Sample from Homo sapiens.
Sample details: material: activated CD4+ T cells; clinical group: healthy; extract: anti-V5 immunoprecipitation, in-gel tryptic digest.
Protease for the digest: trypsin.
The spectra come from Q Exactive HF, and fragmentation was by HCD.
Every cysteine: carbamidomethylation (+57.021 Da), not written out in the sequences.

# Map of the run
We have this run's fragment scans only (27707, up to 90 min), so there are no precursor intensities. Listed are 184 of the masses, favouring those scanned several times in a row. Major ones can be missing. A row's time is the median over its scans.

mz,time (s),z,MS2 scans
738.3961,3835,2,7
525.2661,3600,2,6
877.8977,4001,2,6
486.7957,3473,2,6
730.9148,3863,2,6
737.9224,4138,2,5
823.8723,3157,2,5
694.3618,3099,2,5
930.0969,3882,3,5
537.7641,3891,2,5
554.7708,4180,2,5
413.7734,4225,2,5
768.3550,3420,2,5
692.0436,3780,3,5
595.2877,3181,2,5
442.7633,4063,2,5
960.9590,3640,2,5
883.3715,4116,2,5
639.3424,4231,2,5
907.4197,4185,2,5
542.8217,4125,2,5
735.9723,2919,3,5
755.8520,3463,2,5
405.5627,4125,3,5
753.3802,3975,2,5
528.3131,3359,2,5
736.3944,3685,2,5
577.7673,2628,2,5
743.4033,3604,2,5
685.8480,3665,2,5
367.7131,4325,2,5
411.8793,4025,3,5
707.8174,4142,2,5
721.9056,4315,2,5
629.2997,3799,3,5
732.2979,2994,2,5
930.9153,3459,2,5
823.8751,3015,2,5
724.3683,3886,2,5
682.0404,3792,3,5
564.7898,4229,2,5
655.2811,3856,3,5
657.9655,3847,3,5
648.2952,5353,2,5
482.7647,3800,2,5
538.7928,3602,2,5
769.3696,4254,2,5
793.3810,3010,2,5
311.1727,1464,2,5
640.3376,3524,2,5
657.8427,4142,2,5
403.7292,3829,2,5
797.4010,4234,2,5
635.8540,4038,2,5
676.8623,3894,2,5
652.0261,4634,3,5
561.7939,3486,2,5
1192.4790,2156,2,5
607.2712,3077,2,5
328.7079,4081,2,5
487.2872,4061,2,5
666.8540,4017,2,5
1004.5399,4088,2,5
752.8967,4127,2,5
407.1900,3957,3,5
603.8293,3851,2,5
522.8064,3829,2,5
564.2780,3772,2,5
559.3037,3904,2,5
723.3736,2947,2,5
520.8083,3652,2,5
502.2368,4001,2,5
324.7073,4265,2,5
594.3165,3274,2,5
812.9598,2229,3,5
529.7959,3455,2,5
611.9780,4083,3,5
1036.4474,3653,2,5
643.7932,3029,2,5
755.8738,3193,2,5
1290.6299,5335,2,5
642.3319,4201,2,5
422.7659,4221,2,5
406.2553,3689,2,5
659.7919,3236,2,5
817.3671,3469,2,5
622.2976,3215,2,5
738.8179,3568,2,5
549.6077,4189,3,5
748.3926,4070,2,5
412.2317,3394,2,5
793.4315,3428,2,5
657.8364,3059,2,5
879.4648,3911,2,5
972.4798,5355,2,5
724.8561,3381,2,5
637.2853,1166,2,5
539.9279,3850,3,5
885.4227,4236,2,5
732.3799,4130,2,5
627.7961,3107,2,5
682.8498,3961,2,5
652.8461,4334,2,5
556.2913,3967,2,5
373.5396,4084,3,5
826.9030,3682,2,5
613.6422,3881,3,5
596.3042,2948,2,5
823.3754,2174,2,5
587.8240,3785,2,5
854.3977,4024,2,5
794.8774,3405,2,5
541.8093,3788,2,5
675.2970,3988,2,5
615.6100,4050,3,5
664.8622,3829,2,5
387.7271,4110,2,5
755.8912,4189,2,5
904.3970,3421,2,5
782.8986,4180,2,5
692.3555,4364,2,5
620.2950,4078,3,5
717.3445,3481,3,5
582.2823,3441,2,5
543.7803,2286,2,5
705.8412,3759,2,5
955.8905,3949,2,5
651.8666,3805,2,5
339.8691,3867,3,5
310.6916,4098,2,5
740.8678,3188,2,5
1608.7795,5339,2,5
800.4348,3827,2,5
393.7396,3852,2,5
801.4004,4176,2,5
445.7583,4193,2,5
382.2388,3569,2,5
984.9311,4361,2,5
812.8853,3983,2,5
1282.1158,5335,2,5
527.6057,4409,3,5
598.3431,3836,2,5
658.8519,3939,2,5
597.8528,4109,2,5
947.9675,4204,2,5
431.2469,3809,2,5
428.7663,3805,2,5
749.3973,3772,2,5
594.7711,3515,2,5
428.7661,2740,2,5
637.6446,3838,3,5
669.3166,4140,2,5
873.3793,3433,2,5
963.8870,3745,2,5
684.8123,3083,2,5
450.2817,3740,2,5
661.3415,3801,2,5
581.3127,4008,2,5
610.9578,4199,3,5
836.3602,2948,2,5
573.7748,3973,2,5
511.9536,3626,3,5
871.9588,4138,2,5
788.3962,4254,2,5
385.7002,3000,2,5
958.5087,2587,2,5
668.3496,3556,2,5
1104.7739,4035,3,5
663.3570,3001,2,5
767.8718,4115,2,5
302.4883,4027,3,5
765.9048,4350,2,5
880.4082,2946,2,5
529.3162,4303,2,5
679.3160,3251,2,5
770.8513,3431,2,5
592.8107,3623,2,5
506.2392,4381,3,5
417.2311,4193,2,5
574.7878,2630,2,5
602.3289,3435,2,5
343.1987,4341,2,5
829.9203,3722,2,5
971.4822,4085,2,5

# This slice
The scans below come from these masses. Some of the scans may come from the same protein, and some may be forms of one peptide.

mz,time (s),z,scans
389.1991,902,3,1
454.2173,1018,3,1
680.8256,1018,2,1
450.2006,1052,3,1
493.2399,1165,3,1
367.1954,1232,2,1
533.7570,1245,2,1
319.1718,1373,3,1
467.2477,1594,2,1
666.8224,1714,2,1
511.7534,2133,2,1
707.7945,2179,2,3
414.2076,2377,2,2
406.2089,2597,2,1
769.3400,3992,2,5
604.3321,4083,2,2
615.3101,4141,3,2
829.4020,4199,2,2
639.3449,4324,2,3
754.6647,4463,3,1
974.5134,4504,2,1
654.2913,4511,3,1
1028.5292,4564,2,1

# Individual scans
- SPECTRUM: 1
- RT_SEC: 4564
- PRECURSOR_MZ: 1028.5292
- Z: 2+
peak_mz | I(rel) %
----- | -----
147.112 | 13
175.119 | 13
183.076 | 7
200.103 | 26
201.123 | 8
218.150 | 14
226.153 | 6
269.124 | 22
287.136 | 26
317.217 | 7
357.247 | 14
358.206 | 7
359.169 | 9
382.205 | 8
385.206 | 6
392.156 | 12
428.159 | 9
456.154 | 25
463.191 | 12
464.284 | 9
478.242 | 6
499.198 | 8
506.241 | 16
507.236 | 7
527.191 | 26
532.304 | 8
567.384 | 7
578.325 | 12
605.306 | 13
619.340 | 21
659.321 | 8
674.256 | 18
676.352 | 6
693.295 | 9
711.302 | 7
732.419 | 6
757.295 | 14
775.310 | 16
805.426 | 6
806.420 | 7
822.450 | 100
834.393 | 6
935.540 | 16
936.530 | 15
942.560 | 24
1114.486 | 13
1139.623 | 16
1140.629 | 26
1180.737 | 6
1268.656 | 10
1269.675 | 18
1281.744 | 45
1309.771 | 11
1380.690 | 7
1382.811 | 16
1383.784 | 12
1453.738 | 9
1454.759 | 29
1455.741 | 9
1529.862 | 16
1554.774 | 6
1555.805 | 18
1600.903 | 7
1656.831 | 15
Call: [Acetyl]-M[Oxidation]EHAFTPLEPLLSTGNLK
ID confidence: 0.90
From: Thiamine pyrophosphokinase 1 (TPK1, Q9H3S4)
Explained peaks:
147.112: y1
532.304: y5
619.340: y6
732.419: y7
942.560: y9
1281.744: y12
1382.811: y13
1529.862: y14
1600.903: y15
456.154: b3
527.191: b4
674.256: b5
775.310: b6
1114.486: b9
392.156: b3-CH4SO
463.191: b4-CH4SO
757.295: b6-H2O
428.159: a3
499.198: a4
Another precursor seems to contribute: AQSLTTGQEGFIPFNFVAK/2 at m/z 1028.03, with b2 200.103, y2 218.150, b3 287.136, y3 317.217, y4 464.284, y5 578.325, y7 822.450, y8 935.540, y10 1139.623, y13 1453.738

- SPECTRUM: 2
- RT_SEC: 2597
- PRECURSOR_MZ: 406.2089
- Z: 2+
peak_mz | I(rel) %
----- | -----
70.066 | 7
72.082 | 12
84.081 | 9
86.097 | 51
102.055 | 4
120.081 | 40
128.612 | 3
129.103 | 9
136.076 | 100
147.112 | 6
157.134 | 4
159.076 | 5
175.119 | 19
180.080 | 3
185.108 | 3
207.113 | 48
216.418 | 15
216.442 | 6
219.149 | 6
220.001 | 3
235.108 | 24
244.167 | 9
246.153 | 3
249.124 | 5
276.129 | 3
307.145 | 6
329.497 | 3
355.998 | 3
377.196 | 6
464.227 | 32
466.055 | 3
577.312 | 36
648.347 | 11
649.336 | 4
Call: YAISMAR
ID confidence: 0.99
From: Plastin-2 (LCP1, P13796)
Explained peaks:
175.119: y1
246.153: y2
377.196: y3
464.227: y4
577.312: y5
648.347: y6
235.108: b2
207.113: a2
86.097: immonium L/I
136.076: immonium Y

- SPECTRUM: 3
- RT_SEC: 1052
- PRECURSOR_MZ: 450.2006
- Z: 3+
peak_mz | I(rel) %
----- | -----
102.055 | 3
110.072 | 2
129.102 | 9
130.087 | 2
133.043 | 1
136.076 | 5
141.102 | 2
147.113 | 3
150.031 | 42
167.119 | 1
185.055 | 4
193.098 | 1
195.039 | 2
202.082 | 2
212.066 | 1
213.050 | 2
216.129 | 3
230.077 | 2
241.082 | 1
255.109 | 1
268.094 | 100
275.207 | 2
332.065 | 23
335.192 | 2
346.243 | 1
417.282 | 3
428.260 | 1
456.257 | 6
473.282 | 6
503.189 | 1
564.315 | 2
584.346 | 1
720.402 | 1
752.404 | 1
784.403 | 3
Call: DNSTM[Oxidation]GYM[Oxidation]AAKK
ID confidence: 0.90
From: Heat shock protein HSP 90-alpha (HSP90AA1, P07900)
Explained peaks:
147.113: y1
275.207: y2
346.243: y3
417.282: y4
564.315: y5
784.403: y7
230.077: b2
129.102: y1-H2O
130.087: y1-NH3
720.402: y7-CH4SO
212.066: b2-H2O
213.050: b2-NH3
202.082: a2
136.076: immonium Y

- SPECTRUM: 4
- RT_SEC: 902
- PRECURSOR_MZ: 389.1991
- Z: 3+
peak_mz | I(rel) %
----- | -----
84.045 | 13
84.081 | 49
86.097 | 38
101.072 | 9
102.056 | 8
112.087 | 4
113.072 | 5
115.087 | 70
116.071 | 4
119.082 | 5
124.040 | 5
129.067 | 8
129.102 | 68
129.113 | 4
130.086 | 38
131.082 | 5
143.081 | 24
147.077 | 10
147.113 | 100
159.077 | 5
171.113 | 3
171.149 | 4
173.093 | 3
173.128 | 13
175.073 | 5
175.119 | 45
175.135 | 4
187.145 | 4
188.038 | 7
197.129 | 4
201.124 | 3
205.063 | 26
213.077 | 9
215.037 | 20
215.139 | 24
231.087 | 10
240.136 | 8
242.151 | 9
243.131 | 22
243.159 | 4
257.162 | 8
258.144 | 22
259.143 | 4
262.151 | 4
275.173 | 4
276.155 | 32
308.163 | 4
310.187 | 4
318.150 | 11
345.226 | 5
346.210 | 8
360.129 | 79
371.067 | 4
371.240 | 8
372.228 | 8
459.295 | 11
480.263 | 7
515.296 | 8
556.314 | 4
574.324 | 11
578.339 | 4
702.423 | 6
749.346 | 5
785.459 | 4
Call: AASSM[Oxidation]KDLAQK
ID confidence: 0.99
From: Intermembrane lipid transfer protein VPS13C (VPS13C, Q709C8)
Explained peaks:
147.113: y1
275.173: y2
346.210: y3
459.295: y4
574.324: y5
702.423: y6
143.081: b2
129.102: y1-H2O
130.086: y1-NH3
257.162: y2-H2O
258.144: y2-NH3
556.314: y5-H2O
785.459: y7-CH4SO
115.087: a2
84.045: immonium Q-NH3
84.081: immonium K-NH3
86.097: immonium L/I
101.072: immonium Q

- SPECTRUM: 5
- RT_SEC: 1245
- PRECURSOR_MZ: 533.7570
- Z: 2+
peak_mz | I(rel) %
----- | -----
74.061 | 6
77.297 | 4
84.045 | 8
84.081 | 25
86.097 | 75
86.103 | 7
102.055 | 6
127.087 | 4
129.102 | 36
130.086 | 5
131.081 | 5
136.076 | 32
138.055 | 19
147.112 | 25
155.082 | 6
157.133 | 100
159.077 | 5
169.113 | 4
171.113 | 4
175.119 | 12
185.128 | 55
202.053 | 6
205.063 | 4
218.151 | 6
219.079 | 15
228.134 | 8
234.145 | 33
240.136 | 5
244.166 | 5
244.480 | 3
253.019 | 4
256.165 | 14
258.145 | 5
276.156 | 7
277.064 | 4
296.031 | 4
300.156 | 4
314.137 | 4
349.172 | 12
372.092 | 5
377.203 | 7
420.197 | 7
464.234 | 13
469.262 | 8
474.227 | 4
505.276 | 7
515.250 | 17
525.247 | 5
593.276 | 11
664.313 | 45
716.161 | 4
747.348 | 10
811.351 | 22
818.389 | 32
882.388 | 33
Call: ALAM[Oxidation]AESTEK
ID confidence: 0.99
From: E3 ubiquitin-protein ligase HUWE1 (HUWE1, Q7Z6Z7)
Explained peaks:
147.112: y1
276.156: y2
377.203: y3
464.234: y4
593.276: y5
664.313: y6
811.351: y7
882.388: y8
185.128: b2
256.165: b3
129.102: y1-H2O
130.086: y1-NH3
258.145: y2-H2O
747.348: y7-CH4SO
818.389: y8-CH4SO
157.133: a2
525.247: prec-NH3++
219.079: internal AM[Oxidation]
74.061: immonium T
84.045: immonium E-H2O
84.081: immonium K-NH3
86.097: immonium L/I
102.055: immonium E

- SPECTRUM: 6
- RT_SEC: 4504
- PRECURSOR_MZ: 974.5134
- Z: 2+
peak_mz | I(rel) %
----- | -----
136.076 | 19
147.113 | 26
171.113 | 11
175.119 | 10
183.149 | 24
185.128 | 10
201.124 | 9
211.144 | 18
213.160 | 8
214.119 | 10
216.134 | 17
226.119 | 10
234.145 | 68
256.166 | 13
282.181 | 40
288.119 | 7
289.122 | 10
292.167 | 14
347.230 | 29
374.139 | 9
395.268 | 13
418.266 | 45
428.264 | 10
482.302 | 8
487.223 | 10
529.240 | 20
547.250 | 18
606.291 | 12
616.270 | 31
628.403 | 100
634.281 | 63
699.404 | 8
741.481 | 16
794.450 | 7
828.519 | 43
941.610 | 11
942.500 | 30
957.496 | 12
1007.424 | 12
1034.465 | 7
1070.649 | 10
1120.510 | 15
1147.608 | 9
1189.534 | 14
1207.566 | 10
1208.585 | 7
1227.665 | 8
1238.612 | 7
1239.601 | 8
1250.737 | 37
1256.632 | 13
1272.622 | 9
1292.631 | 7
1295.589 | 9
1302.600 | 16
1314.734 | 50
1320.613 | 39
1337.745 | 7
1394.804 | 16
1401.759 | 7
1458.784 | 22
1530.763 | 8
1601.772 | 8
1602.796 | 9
Call: [Gln->pyro-Glu]-QSYKGSPM[Oxidation]EISLPIALSK
ID confidence: 0.90
From: Leukotriene A-4 hydrolase (LTA4H, P09960)
Explained peaks:
147.113: y1
234.145: y2
347.230: y3
418.266: y4
628.403: y6
741.481: y7
828.519: y8
941.610: y9
1070.649: y10
1314.734: y12
1401.759: y13
1458.784: y14
547.250: b5
634.281: b6
1007.424: b9
1120.510: b10
1320.613: b12
1530.763: b14
1601.772: b15
216.134: y2-H2O
1250.737: y12-CH4SO
529.240: b5-H2O
616.270: b6-H2O
1189.534: b11-H2O
1302.600: b12-H2O
606.291: a6
183.149: internal LP-CO
185.128: internal IA
201.124: internal IS
211.144: internal LP
282.181: internal PIA
292.167: internal YK
374.139: internal PM[Oxidation]E
395.268: internal LPIA
487.223: internal PM[Oxidation]EI
136.076: immonium Y

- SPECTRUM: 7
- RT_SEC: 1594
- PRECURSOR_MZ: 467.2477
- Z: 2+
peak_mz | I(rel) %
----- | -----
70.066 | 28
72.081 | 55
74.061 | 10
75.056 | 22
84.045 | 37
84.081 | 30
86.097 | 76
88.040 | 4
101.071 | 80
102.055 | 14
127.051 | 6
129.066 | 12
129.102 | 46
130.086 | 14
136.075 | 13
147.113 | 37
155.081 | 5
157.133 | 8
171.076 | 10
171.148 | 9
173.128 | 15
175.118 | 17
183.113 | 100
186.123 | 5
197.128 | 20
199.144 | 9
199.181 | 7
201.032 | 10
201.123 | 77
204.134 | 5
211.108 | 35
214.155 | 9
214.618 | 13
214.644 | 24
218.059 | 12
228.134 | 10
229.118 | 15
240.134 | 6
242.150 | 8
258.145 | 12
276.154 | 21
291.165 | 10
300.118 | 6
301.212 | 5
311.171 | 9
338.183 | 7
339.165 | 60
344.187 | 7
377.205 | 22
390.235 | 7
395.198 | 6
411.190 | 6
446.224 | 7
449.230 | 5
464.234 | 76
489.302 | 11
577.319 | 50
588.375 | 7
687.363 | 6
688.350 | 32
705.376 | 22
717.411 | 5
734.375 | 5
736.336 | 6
Call: EVQISTEK
ID confidence: 0.99
From: Intermembrane lipid transfer protein VPS13C (VPS13C, Q709C8)
Explained peaks:
147.113: y1
276.154: y2
377.205: y3
464.234: y4
577.319: y5
705.376: y6
229.118: b2
129.102: y1-H2O
130.086: y1-NH3
258.145: y2-H2O
446.224: y4-H2O
687.363: y6-H2O
688.350: y6-NH3
344.187: y6-H2O++
211.108: b2-H2O
339.165: b3-H2O
102.055: a1
201.123: a2
214.155: internal QI-CO
228.134: internal VQ
242.150: internal QI
72.081: immonium V
74.061: immonium T
84.045: immonium E-H2O
84.081: immonium K-NH3
86.097: immonium L/I
101.071: immonium Q
Another precursor seems to contribute: GCEVVVSGK/2 at m/z 467.74, with y2 204.134, b2 218.059, y3 291.165, y4 390.235, y5 489.302, y7 717.411

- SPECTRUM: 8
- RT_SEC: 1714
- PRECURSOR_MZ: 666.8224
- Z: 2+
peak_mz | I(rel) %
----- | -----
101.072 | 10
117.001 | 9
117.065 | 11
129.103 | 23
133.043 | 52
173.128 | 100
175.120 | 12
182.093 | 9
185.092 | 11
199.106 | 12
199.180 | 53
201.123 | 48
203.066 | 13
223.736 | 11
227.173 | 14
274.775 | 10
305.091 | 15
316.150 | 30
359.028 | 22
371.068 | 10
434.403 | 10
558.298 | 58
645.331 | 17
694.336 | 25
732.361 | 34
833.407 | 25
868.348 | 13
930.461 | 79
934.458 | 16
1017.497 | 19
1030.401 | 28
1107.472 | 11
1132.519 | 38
Call: SLDSPTSSPGAGTR
ID confidence: 0.99
From: GEM-interacting protein (GMIP, Q9P107)
Explained peaks:
175.120: y1
558.298: y6
645.331: y7
732.361: y8
833.407: y9
930.461: y10
1017.497: y11
1132.519: y12
201.123: b2
316.150: b3
173.128: a2
185.092: internal SP
199.106: internal PT
203.066: internal DS

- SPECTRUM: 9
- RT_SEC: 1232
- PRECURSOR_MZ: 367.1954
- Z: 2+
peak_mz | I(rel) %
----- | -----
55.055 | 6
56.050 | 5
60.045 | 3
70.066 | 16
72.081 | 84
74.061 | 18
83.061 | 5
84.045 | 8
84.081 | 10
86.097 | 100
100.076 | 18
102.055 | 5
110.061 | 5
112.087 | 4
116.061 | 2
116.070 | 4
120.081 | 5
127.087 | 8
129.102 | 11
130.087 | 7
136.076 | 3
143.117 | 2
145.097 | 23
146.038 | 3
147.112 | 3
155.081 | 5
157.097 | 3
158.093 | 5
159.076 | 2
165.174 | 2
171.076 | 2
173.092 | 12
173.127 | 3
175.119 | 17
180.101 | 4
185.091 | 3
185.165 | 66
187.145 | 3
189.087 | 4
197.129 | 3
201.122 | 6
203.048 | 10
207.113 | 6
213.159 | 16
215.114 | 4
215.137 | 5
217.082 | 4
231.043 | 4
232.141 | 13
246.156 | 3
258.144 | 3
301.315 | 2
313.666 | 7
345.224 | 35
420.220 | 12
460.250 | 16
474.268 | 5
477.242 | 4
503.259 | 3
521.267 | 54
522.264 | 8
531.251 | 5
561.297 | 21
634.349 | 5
Call: ATTDLGR
ID confidence: 0.98
From: Serine/threonine-protein kinase N1 (PKN1, Q16512)
Explained peaks:
175.119: y1
232.141: y2
345.224: y3
460.250: y4
561.297: y5
173.092: b2
158.093: y1-NH3
215.114: y2-NH3
155.081: b2-H2O
145.097: a2
74.061: immonium T
86.097: immonium L/I
112.087: immonium R-NH3

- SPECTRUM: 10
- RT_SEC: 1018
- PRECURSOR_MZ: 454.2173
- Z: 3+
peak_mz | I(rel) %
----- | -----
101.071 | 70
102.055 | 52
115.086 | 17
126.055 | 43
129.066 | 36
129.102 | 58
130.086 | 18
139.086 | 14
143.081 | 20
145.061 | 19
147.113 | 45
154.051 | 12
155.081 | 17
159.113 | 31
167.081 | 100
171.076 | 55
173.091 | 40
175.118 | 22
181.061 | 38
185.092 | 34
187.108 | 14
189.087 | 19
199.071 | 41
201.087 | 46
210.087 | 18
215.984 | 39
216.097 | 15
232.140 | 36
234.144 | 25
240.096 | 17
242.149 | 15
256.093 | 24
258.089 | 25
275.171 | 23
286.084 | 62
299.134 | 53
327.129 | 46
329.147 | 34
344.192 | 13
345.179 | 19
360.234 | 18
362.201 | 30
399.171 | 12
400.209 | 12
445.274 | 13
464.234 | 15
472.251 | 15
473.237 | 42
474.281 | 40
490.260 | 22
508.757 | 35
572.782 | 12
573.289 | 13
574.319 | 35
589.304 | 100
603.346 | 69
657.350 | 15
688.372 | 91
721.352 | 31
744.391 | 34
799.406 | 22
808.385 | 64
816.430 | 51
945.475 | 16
Call: ESGAAEQVDNKGR
ID confidence: 0.99
From: Rabankyrin-5 (ANKFY1, Q9P2R3)
Explained peaks:
175.118: y1
232.140: y2
360.234: y3
474.281: y4
589.304: y5
688.372: y6
816.430: y7
945.475: y8
473.237: y8++
508.757: y9++
572.782: y11++
799.406: y7-NH3
400.209: y7-NH3++
464.234: y8-H2O++
199.071: b2-H2O
256.093: b3-H2O
327.129: b4-H2O
102.055: a1
189.087: a2
216.097: internal SGA
329.147: internal AEQ
101.071: immonium Q
573.289: y11++ M+1
Another precursor seems to contribute: VSM[Oxidation]EAVQK/2 at m/z 454.23, with y1 147.113, b2 187.108, y2 275.171, y4 445.274, y5 574.319, y6 721.352, y7 808.385

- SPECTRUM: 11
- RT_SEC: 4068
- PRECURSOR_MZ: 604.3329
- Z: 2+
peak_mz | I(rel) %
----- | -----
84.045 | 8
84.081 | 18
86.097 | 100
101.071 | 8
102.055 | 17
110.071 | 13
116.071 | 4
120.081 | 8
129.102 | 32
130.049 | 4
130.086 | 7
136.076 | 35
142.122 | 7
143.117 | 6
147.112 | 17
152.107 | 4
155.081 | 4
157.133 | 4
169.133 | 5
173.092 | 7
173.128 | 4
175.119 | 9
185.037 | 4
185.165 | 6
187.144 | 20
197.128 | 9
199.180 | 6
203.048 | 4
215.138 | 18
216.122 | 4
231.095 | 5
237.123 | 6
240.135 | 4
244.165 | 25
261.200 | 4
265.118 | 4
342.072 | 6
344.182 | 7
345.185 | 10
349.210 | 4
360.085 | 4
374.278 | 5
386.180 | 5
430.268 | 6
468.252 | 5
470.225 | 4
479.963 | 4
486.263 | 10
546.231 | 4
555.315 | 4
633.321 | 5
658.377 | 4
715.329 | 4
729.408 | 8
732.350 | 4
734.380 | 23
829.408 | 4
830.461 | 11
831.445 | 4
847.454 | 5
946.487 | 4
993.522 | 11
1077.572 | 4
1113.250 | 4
Call: LTYTAEVSVPK
ID confidence: 0.99
From: Leukotriene A-4 hydrolase (LTA4H, P09960)
Explained peaks:
147.112: y1
244.165: y2
430.268: y4
658.377: y6
729.408: y7
830.461: y8
993.522: y9
215.138: b2
129.102: y1-H2O
130.086: y1-NH3
197.128: b2-H2O
946.487: b9-H2O
187.144: a2
155.081: internal TA-H2O
173.092: internal TA
237.123: internal TY-CO
265.118: internal TY
84.045: immonium E-H2O
84.081: immonium K-NH3
86.097: immonium L/I
102.055: immonium E
136.076: immonium Y

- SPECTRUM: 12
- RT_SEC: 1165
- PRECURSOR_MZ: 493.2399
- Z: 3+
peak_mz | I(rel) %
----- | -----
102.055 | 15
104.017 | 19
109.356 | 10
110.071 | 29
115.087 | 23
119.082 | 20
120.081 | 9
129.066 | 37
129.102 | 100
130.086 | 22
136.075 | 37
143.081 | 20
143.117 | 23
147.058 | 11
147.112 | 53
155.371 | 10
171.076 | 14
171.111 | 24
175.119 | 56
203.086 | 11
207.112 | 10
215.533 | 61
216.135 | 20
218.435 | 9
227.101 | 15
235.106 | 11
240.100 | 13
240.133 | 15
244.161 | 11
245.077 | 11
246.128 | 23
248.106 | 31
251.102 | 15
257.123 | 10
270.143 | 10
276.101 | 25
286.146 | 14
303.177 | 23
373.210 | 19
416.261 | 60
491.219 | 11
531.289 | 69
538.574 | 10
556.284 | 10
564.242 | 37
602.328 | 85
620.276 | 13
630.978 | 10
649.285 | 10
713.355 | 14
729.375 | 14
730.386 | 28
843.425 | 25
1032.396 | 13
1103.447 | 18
Call: SKM[Oxidation]QEQQADLQR
ID confidence: 0.99
From: Dynactin subunit 1 (DCTN1, Q14203)
Explained peaks:
175.119: y1
303.177: y2
416.261: y3
531.289: y4
602.328: y5
730.386: y6
216.135: b2
620.276: b5
286.146: y2-NH3
713.355: y6-NH3
102.055: immonium E

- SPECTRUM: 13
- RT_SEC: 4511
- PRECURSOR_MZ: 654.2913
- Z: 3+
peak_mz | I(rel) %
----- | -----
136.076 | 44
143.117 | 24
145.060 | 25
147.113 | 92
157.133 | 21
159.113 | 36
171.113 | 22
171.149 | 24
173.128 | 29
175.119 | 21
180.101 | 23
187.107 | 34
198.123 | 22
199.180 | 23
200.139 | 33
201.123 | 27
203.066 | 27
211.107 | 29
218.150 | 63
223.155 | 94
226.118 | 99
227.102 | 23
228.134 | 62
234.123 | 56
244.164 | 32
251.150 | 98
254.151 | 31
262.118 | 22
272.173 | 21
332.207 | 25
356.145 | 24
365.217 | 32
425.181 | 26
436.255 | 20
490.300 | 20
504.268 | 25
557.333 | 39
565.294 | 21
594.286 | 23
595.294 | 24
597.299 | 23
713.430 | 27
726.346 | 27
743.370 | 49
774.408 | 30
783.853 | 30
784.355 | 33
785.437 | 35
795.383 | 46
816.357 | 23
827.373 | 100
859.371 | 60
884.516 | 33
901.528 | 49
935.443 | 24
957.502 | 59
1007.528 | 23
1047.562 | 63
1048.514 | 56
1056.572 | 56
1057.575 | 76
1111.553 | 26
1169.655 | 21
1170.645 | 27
Call: GSVSDEEM[Oxidation]M[Oxidation]ELREAFAK
ID confidence: 0.90
From: Plastin-2 (LCP1, P13796)
Explained peaks:
147.113: y1
218.150: y2
365.217: y3
436.255: y4
565.294: y5
859.371: y14++
145.060: b2
200.139: y2-H2O
201.123: y2-NH3
827.373: y14-CH4SO++
226.118: b3-H2O

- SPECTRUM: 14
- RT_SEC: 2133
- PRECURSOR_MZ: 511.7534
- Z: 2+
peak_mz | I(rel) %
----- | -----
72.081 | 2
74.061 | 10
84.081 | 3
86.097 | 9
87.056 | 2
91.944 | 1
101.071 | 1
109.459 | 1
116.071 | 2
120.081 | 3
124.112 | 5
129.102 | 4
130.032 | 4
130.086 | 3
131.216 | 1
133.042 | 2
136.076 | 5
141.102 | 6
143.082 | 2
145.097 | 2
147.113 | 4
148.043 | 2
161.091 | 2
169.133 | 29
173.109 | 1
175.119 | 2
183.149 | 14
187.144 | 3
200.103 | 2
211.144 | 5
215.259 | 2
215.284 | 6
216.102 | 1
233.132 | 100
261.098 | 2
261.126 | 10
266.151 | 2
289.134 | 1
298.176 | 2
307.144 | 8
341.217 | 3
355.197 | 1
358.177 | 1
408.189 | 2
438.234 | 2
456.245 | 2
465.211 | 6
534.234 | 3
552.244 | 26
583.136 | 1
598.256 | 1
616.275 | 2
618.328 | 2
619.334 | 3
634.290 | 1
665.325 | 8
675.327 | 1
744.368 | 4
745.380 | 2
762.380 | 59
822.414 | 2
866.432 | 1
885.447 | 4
Call: M[Oxidation]LPISGTCK
ID confidence: 0.99
From: THUMP domain-containing protein 1 (THUMPD1, Q9NXG2)
Explained peaks:
147.113: y1
307.144: y2
408.189: y3
465.211: y4
552.244: y5
665.325: y6
762.380: y7
438.234: y8++
261.126: b2
358.177: b3
129.102: y1-H2O
130.086: y1-NH3
289.134: y2-H2O
534.234: y5-H2O
744.368: y7-H2O
233.132: a2
183.149: internal LP-CO
211.144: internal LP
298.176: internal PIS
355.197: internal PISG
456.245: internal PISGT
616.275: internal PISGTC
74.061: immonium T
84.081: immonium K-NH3
86.097: immonium L/I
133.042: immonium C(cam)

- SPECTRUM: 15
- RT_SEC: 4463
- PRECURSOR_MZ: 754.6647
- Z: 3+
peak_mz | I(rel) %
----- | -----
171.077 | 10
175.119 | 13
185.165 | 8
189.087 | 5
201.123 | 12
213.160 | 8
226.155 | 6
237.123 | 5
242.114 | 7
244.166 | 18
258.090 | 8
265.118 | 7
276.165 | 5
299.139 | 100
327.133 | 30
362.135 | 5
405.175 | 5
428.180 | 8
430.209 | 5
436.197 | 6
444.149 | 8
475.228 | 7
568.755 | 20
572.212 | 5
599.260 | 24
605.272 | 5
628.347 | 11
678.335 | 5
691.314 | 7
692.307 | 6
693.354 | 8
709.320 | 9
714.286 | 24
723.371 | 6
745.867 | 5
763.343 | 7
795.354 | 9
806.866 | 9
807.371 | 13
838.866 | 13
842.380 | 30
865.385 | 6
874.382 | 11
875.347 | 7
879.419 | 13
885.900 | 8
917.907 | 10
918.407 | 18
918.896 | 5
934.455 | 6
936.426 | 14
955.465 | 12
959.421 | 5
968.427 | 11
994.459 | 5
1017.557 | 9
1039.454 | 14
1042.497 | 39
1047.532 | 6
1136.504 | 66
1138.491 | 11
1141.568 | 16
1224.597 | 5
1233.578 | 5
Call: YYTSASGDEM[Oxidation]VSLKDYCTR
ID confidence: 0.90
From: Heat shock protein HSP 90-alpha (HSP90AA1, P07900)
Explained peaks:
175.119: y1
276.165: y2
436.197: y3
599.260: y4
714.286: y5
842.380: y6
955.465: y7
1042.497: y8
1141.568: y9
709.320: y11++
795.354: y13++
838.866: y14++
874.382: y15++
917.907: y16++
968.427: y17++
327.133: b2
428.180: b3
1224.597: y10-CH4SO
806.866: y14-CH4SO++
865.385: y15-H2O++
885.900: y16-CH4SO++
936.426: y17-CH4SO++
959.421: y17-H2O++
299.139: a2
171.077: internal TS-H2O
189.087: internal TS
201.123: internal SL
237.123: internal YT-CO
265.118: internal YT
807.371: y14-CH4SO++ M+1
918.407: y16++ M+1

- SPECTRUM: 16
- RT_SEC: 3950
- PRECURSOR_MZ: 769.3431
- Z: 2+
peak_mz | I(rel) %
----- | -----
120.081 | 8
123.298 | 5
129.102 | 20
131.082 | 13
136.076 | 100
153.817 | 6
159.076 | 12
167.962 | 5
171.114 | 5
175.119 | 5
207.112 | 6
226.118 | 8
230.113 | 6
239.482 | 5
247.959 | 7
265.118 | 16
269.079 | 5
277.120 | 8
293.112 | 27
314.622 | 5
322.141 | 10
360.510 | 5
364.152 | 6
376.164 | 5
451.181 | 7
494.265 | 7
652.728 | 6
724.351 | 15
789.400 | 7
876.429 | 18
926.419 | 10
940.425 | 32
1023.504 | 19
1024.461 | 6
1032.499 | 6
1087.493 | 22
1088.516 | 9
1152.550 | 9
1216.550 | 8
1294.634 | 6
Call: SAYEFSETESM[Oxidation]LK
ID confidence: 0.99
From: Leukotriene A-4 hydrolase (LTA4H, P09960)
Explained peaks:
494.265: y4
724.351: y6
940.425: y8
1087.493: y9
1216.550: y10
159.076: b2
322.141: b3
451.181: b4
129.102: y1-H2O
789.400: y7-CH4SO
876.429: y8-CH4SO
1023.504: y9-CH4SO
131.082: a2
265.118: internal YE-CO
277.120: internal EF
293.112: internal YE
364.152: internal AYE
120.081: immonium F
136.076: immonium Y

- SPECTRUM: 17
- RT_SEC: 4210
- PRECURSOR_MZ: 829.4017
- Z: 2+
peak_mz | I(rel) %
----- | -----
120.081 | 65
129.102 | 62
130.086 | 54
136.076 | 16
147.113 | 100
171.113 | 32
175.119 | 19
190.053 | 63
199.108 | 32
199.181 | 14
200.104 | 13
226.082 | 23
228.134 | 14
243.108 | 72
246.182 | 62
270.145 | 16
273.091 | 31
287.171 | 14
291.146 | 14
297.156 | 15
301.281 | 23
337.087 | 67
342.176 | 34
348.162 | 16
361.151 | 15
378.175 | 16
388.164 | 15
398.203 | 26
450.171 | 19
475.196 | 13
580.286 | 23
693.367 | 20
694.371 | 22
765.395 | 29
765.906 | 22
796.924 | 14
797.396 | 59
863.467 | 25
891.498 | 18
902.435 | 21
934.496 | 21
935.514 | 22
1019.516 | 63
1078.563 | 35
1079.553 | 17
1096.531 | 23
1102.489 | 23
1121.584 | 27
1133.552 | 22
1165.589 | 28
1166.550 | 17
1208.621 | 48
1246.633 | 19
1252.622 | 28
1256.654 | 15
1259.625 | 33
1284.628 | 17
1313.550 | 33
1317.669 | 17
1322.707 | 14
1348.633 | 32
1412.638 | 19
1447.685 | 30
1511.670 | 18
Call: [Acetyl]-M[Oxidation]M[Oxidation]LSTEGREGFVVK
ID confidence: 0.99
From: Heterogeneous nuclear ribonucleoprotein H2 (HNRNPH2, P55795)
Explained peaks:
147.113: y1
246.182: y2
891.498: y8
1121.584: y10
1208.621: y11
190.053: b1
337.087: b2
450.171: b3
1313.550: b11
1412.638: b12
1511.670: b13
129.102: y1-H2O
130.086: y1-NH3
273.091: b2-CH4SO
1447.685: b13-CH4SO
797.396: prec-CH4SO++
120.081: immonium F
Another precursor seems to contribute: NQVALNPQNTVFDAK/2 at m/z 829.93, with b2 243.108, b3 342.176, y9 1019.516, y10 1133.552, y11 1246.633, y12 1317.669

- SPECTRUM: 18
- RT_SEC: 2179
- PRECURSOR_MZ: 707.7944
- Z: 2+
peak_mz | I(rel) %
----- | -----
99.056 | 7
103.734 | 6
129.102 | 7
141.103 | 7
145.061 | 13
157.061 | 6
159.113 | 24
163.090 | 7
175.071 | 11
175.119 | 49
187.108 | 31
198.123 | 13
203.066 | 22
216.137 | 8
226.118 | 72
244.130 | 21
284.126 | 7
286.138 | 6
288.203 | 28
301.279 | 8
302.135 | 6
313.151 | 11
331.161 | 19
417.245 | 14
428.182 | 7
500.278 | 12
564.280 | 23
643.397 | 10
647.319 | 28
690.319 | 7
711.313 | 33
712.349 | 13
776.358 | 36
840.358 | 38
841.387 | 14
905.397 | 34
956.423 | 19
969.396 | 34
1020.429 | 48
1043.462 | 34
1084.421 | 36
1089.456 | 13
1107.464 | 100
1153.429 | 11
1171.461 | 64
Call: GSVSDEEM[Oxidation]M[Oxidation]ELR
ID confidence: 0.99
From: Plastin-2 (LCP1, P13796)
Explained peaks:
175.119: y1
288.203: y2
417.245: y3
564.280: y4
711.313: y5
840.358: y6
969.396: y7
1084.421: y8
1171.461: y9
145.061: b2
244.130: b3
331.161: b4
647.319: y5-CH4SO
776.358: y6-CH4SO
905.397: y7-CH4SO
1020.429: y8-CH4SO
1107.464: y9-CH4SO
226.118: b3-H2O
313.151: b4-H2O
428.182: b5-H2O
216.137: a3
159.113: internal SV-CO
175.071: internal SD-CO
187.108: internal SV
203.066: internal SD
284.126: internal VSD-H2O
302.135: internal VSD

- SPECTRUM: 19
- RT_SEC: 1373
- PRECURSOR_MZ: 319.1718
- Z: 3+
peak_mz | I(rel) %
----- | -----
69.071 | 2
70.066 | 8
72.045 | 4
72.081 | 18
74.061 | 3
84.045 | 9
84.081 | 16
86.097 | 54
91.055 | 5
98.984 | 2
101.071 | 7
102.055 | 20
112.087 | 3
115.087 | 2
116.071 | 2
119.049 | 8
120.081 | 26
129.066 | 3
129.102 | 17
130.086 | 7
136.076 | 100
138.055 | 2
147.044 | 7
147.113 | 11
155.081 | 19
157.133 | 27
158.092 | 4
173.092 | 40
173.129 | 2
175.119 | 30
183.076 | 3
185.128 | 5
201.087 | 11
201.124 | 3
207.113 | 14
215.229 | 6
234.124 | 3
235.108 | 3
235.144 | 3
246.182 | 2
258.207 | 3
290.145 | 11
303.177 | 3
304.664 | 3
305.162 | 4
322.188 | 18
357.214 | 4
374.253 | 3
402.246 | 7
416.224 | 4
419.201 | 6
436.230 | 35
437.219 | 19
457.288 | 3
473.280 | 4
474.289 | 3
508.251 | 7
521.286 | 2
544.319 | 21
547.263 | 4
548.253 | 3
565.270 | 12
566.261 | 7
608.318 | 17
Relative to scan 2, this peptide measures about 144.09 Da heavier. The peaks in common include scan 2's b2. Moved by the same mass: that scan's y3 to 521.286 (y4 here), y4 to 608.318 (y5 here).
Call: YAISM[Oxidation]ARK
ID confidence: 0.98
From: Plastin-2 (LCP1, P13796)
Explained peaks:
147.113: y1
74.061: y1++
374.253: y3
521.286: y4
608.318: y5
304.664: y5++
235.108: b2
129.102: y1-H2O
130.086: y1-NH3
457.288: y4-CH4SO
544.319: y5-CH4SO
207.113: a2
84.081: immonium K-NH3
86.097: immonium L/I
112.087: immonium R-NH3
136.076: immonium Y

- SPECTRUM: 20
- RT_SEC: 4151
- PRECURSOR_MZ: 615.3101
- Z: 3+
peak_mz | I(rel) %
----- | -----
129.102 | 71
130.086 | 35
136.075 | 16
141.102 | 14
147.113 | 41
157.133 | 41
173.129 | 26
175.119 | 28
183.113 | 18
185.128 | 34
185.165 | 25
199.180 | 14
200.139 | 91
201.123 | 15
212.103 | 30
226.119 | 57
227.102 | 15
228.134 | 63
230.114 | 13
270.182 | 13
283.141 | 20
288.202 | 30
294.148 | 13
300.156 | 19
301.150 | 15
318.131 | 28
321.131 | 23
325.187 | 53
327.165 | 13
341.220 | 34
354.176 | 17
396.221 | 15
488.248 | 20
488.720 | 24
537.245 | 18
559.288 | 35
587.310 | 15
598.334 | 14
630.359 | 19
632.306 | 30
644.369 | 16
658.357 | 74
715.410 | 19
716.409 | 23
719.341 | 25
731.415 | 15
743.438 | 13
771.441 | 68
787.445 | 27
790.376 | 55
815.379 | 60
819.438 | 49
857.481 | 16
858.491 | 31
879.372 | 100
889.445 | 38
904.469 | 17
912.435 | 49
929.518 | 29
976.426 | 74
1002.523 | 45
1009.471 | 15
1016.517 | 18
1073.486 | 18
Call: APQVYVLPPPEEEM[Oxidation]TK
ID confidence: 0.90
Explained peaks:
147.113: y1
879.372: y7
976.426: y8
488.720: y8++
1073.486: y9
537.245: y9++
396.221: b4
559.288: b5
658.357: b6
771.441: b7
129.102: y1-H2O
130.086: y1-NH3
815.379: y7-CH4SO
912.435: y8-CH4SO
141.102: a2
630.359: a6
325.187: internal PQV
488.248: internal PQVY
136.075: immonium Y

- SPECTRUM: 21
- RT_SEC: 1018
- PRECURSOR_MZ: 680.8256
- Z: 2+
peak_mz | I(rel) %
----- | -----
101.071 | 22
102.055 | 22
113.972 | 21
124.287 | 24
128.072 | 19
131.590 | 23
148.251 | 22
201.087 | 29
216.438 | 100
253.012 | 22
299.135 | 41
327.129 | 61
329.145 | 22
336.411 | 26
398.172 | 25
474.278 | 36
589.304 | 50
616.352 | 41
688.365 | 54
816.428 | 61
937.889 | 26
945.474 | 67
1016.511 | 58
Same neutral mass as scan 10, at another charge and at about the same time. The peaks in common include that scan's y4, y5, y6, y7 and y8.
Call: ESGAAEQVDNKGR
ID confidence: 0.99
From: Rabankyrin-5 (ANKFY1, Q9P2R3)
Explained peaks:
474.278: y4
589.304: y5
688.365: y6
816.428: y7
945.474: y8
1016.511: y9
327.129: b4-H2O
398.172: b5-H2O
102.055: a1
201.087: internal AE
329.145: internal AEQ
101.071: immonium Q

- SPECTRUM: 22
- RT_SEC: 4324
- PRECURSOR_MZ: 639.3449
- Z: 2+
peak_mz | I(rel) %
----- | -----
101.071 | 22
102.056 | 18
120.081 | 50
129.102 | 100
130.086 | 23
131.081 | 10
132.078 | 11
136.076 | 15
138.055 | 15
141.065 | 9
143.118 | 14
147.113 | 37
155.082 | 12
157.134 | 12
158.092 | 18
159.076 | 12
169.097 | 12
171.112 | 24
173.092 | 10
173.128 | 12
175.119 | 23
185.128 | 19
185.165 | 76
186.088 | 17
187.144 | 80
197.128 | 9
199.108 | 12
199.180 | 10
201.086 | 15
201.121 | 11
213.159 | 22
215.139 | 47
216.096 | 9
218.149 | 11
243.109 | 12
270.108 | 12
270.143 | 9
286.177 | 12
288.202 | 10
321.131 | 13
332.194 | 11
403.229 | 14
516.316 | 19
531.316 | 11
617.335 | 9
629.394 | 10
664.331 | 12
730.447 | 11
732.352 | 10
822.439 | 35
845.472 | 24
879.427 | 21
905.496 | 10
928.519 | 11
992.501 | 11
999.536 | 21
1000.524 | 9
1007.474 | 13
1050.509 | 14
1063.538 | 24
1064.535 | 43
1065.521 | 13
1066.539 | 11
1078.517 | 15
Call: TLAM[Oxidation]DTILANAK
ID confidence: 0.90
From: Glucosamine-6-phosphate deaminase 2 (GNPDA2, Q8TDQ7)
Explained peaks:
147.113: y1
218.149: y2
332.194: y3
403.229: y4
516.316: y5
629.394: y6
730.447: y7
845.472: y8
992.501: y9
1063.538: y10
215.139: b2
286.177: b3
129.102: y1-H2O
130.086: y1-NH3
201.121: y2-NH3
197.128: b2-H2O
187.144: a2

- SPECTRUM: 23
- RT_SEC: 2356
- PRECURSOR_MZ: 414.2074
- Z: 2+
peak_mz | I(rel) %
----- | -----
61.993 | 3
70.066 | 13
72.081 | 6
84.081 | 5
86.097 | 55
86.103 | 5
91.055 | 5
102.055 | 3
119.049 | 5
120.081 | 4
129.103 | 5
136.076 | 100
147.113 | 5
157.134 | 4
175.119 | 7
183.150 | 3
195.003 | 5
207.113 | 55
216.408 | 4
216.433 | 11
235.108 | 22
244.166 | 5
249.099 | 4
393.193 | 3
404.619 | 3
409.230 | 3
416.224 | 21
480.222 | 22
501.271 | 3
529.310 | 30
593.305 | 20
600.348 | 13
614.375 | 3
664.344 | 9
Compared with scan 2, the neutral mass is about 16.00 Da heavier. The peaks in common include scan 2's b2 and y1. Shifted by that mass: scan 2's y3 to 393.193, y4 to 480.222, y5 to 593.305, y6 to 664.344.
Call: YAISM[Oxidation]AR
ID confidence: 0.99
From: Plastin-2 (LCP1, P13796)
Explained peaks:
175.119: y1
393.193: y3
480.222: y4
593.305: y5
664.344: y6
235.108: b2
416.224: y4-CH4SO
529.310: y5-CH4SO
600.348: y6-CH4SO
207.113: a2
86.097: immonium L/I
136.076: immonium Y

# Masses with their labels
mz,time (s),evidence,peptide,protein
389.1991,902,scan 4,AASSM[Oxidation]KDLAQK,VPS13C
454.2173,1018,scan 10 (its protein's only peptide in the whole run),ESGAAEQVDNKGR,ANKFY1 (rests on one peptide)
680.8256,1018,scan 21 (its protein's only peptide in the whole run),ESGAAEQVDNKGR,ANKFY1 (rests on one peptide)
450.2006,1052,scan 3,DNSTM[Oxidation]GYM[Oxidation]AAKK,HSP90AA1
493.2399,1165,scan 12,SKM[Oxidation]QEQQADLQR,DCTN1
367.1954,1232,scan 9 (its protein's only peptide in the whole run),ATTDLGR,PKN1 (rests on one peptide)
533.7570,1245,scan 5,ALAM[Oxidation]AESTEK,HUWE1
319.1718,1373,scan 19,YAISM[Oxidation]ARK,LCP1
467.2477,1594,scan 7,EVQISTEK,VPS13C
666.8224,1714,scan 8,SLDSPTSSPGAGTR,GMIP
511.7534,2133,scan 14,M[Oxidation]LPISGTCK,THUMPD1
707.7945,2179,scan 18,GSVSDEEM[Oxidation]M[Oxidation]ELR,LCP1
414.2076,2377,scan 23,YAISM[Oxidation]AR,LCP1
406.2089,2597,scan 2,YAISMAR,LCP1
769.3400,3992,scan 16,SAYEFSETESM[Oxidation]LK,LTA4H
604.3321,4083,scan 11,LTYTAEVSVPK,LTA4H
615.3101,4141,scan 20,APQVYVLPPPEEEM[Oxidation]TK,-
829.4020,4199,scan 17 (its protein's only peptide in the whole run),[Acetyl]-M[Oxidation]M[Oxidation]LSTEGREGFVVK,HNRNPH2 (rests on one peptide)
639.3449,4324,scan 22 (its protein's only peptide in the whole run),TLAM[Oxidation]DTILANAK,GNPDA2 (rests on one peptide)
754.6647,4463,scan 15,YYTSASGDEM[Oxidation]VSLKDYCTR,HSP90AA1
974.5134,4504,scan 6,[Gln->pyro-Glu]-QSYKGSPM[Oxidation]EISLPIALSK,LTA4H
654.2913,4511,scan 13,GSVSDEEM[Oxidation]M[Oxidation]ELREAFAK,LCP1
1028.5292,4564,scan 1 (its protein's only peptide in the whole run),[Acetyl]-M[Oxidation]EHAFTPLEPLLSTGNLK,TPK1 (rests on one peptide)

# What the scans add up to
- Scans 2, 13, 18, 19 and 23: 4 peptides of Plastin-2 (LCP1, P13796). These scans cover residues 4-20 and 585-592 of its 627 residues.
- Scans 3 and 15: 2 peptides of Heat shock protein HSP 90-alpha (HSP90AA1, P07900). These scans cover residues 465-483 and 621-632 of its 732 residues.
- Scans 4 and 7: 2 peptides of Intermembrane lipid transfer protein VPS13C (VPS13C, Q709C8). These scans cover residues 1055-1062 and 1740-1750 of its 3753 residues.
- Scans 6, 11 and 16: 3 peptides of Leukotriene A-4 hydrolase (LTA4H, P09960). These scans cover residues 80-97, 155-165 and 231-243 of its 611 residues.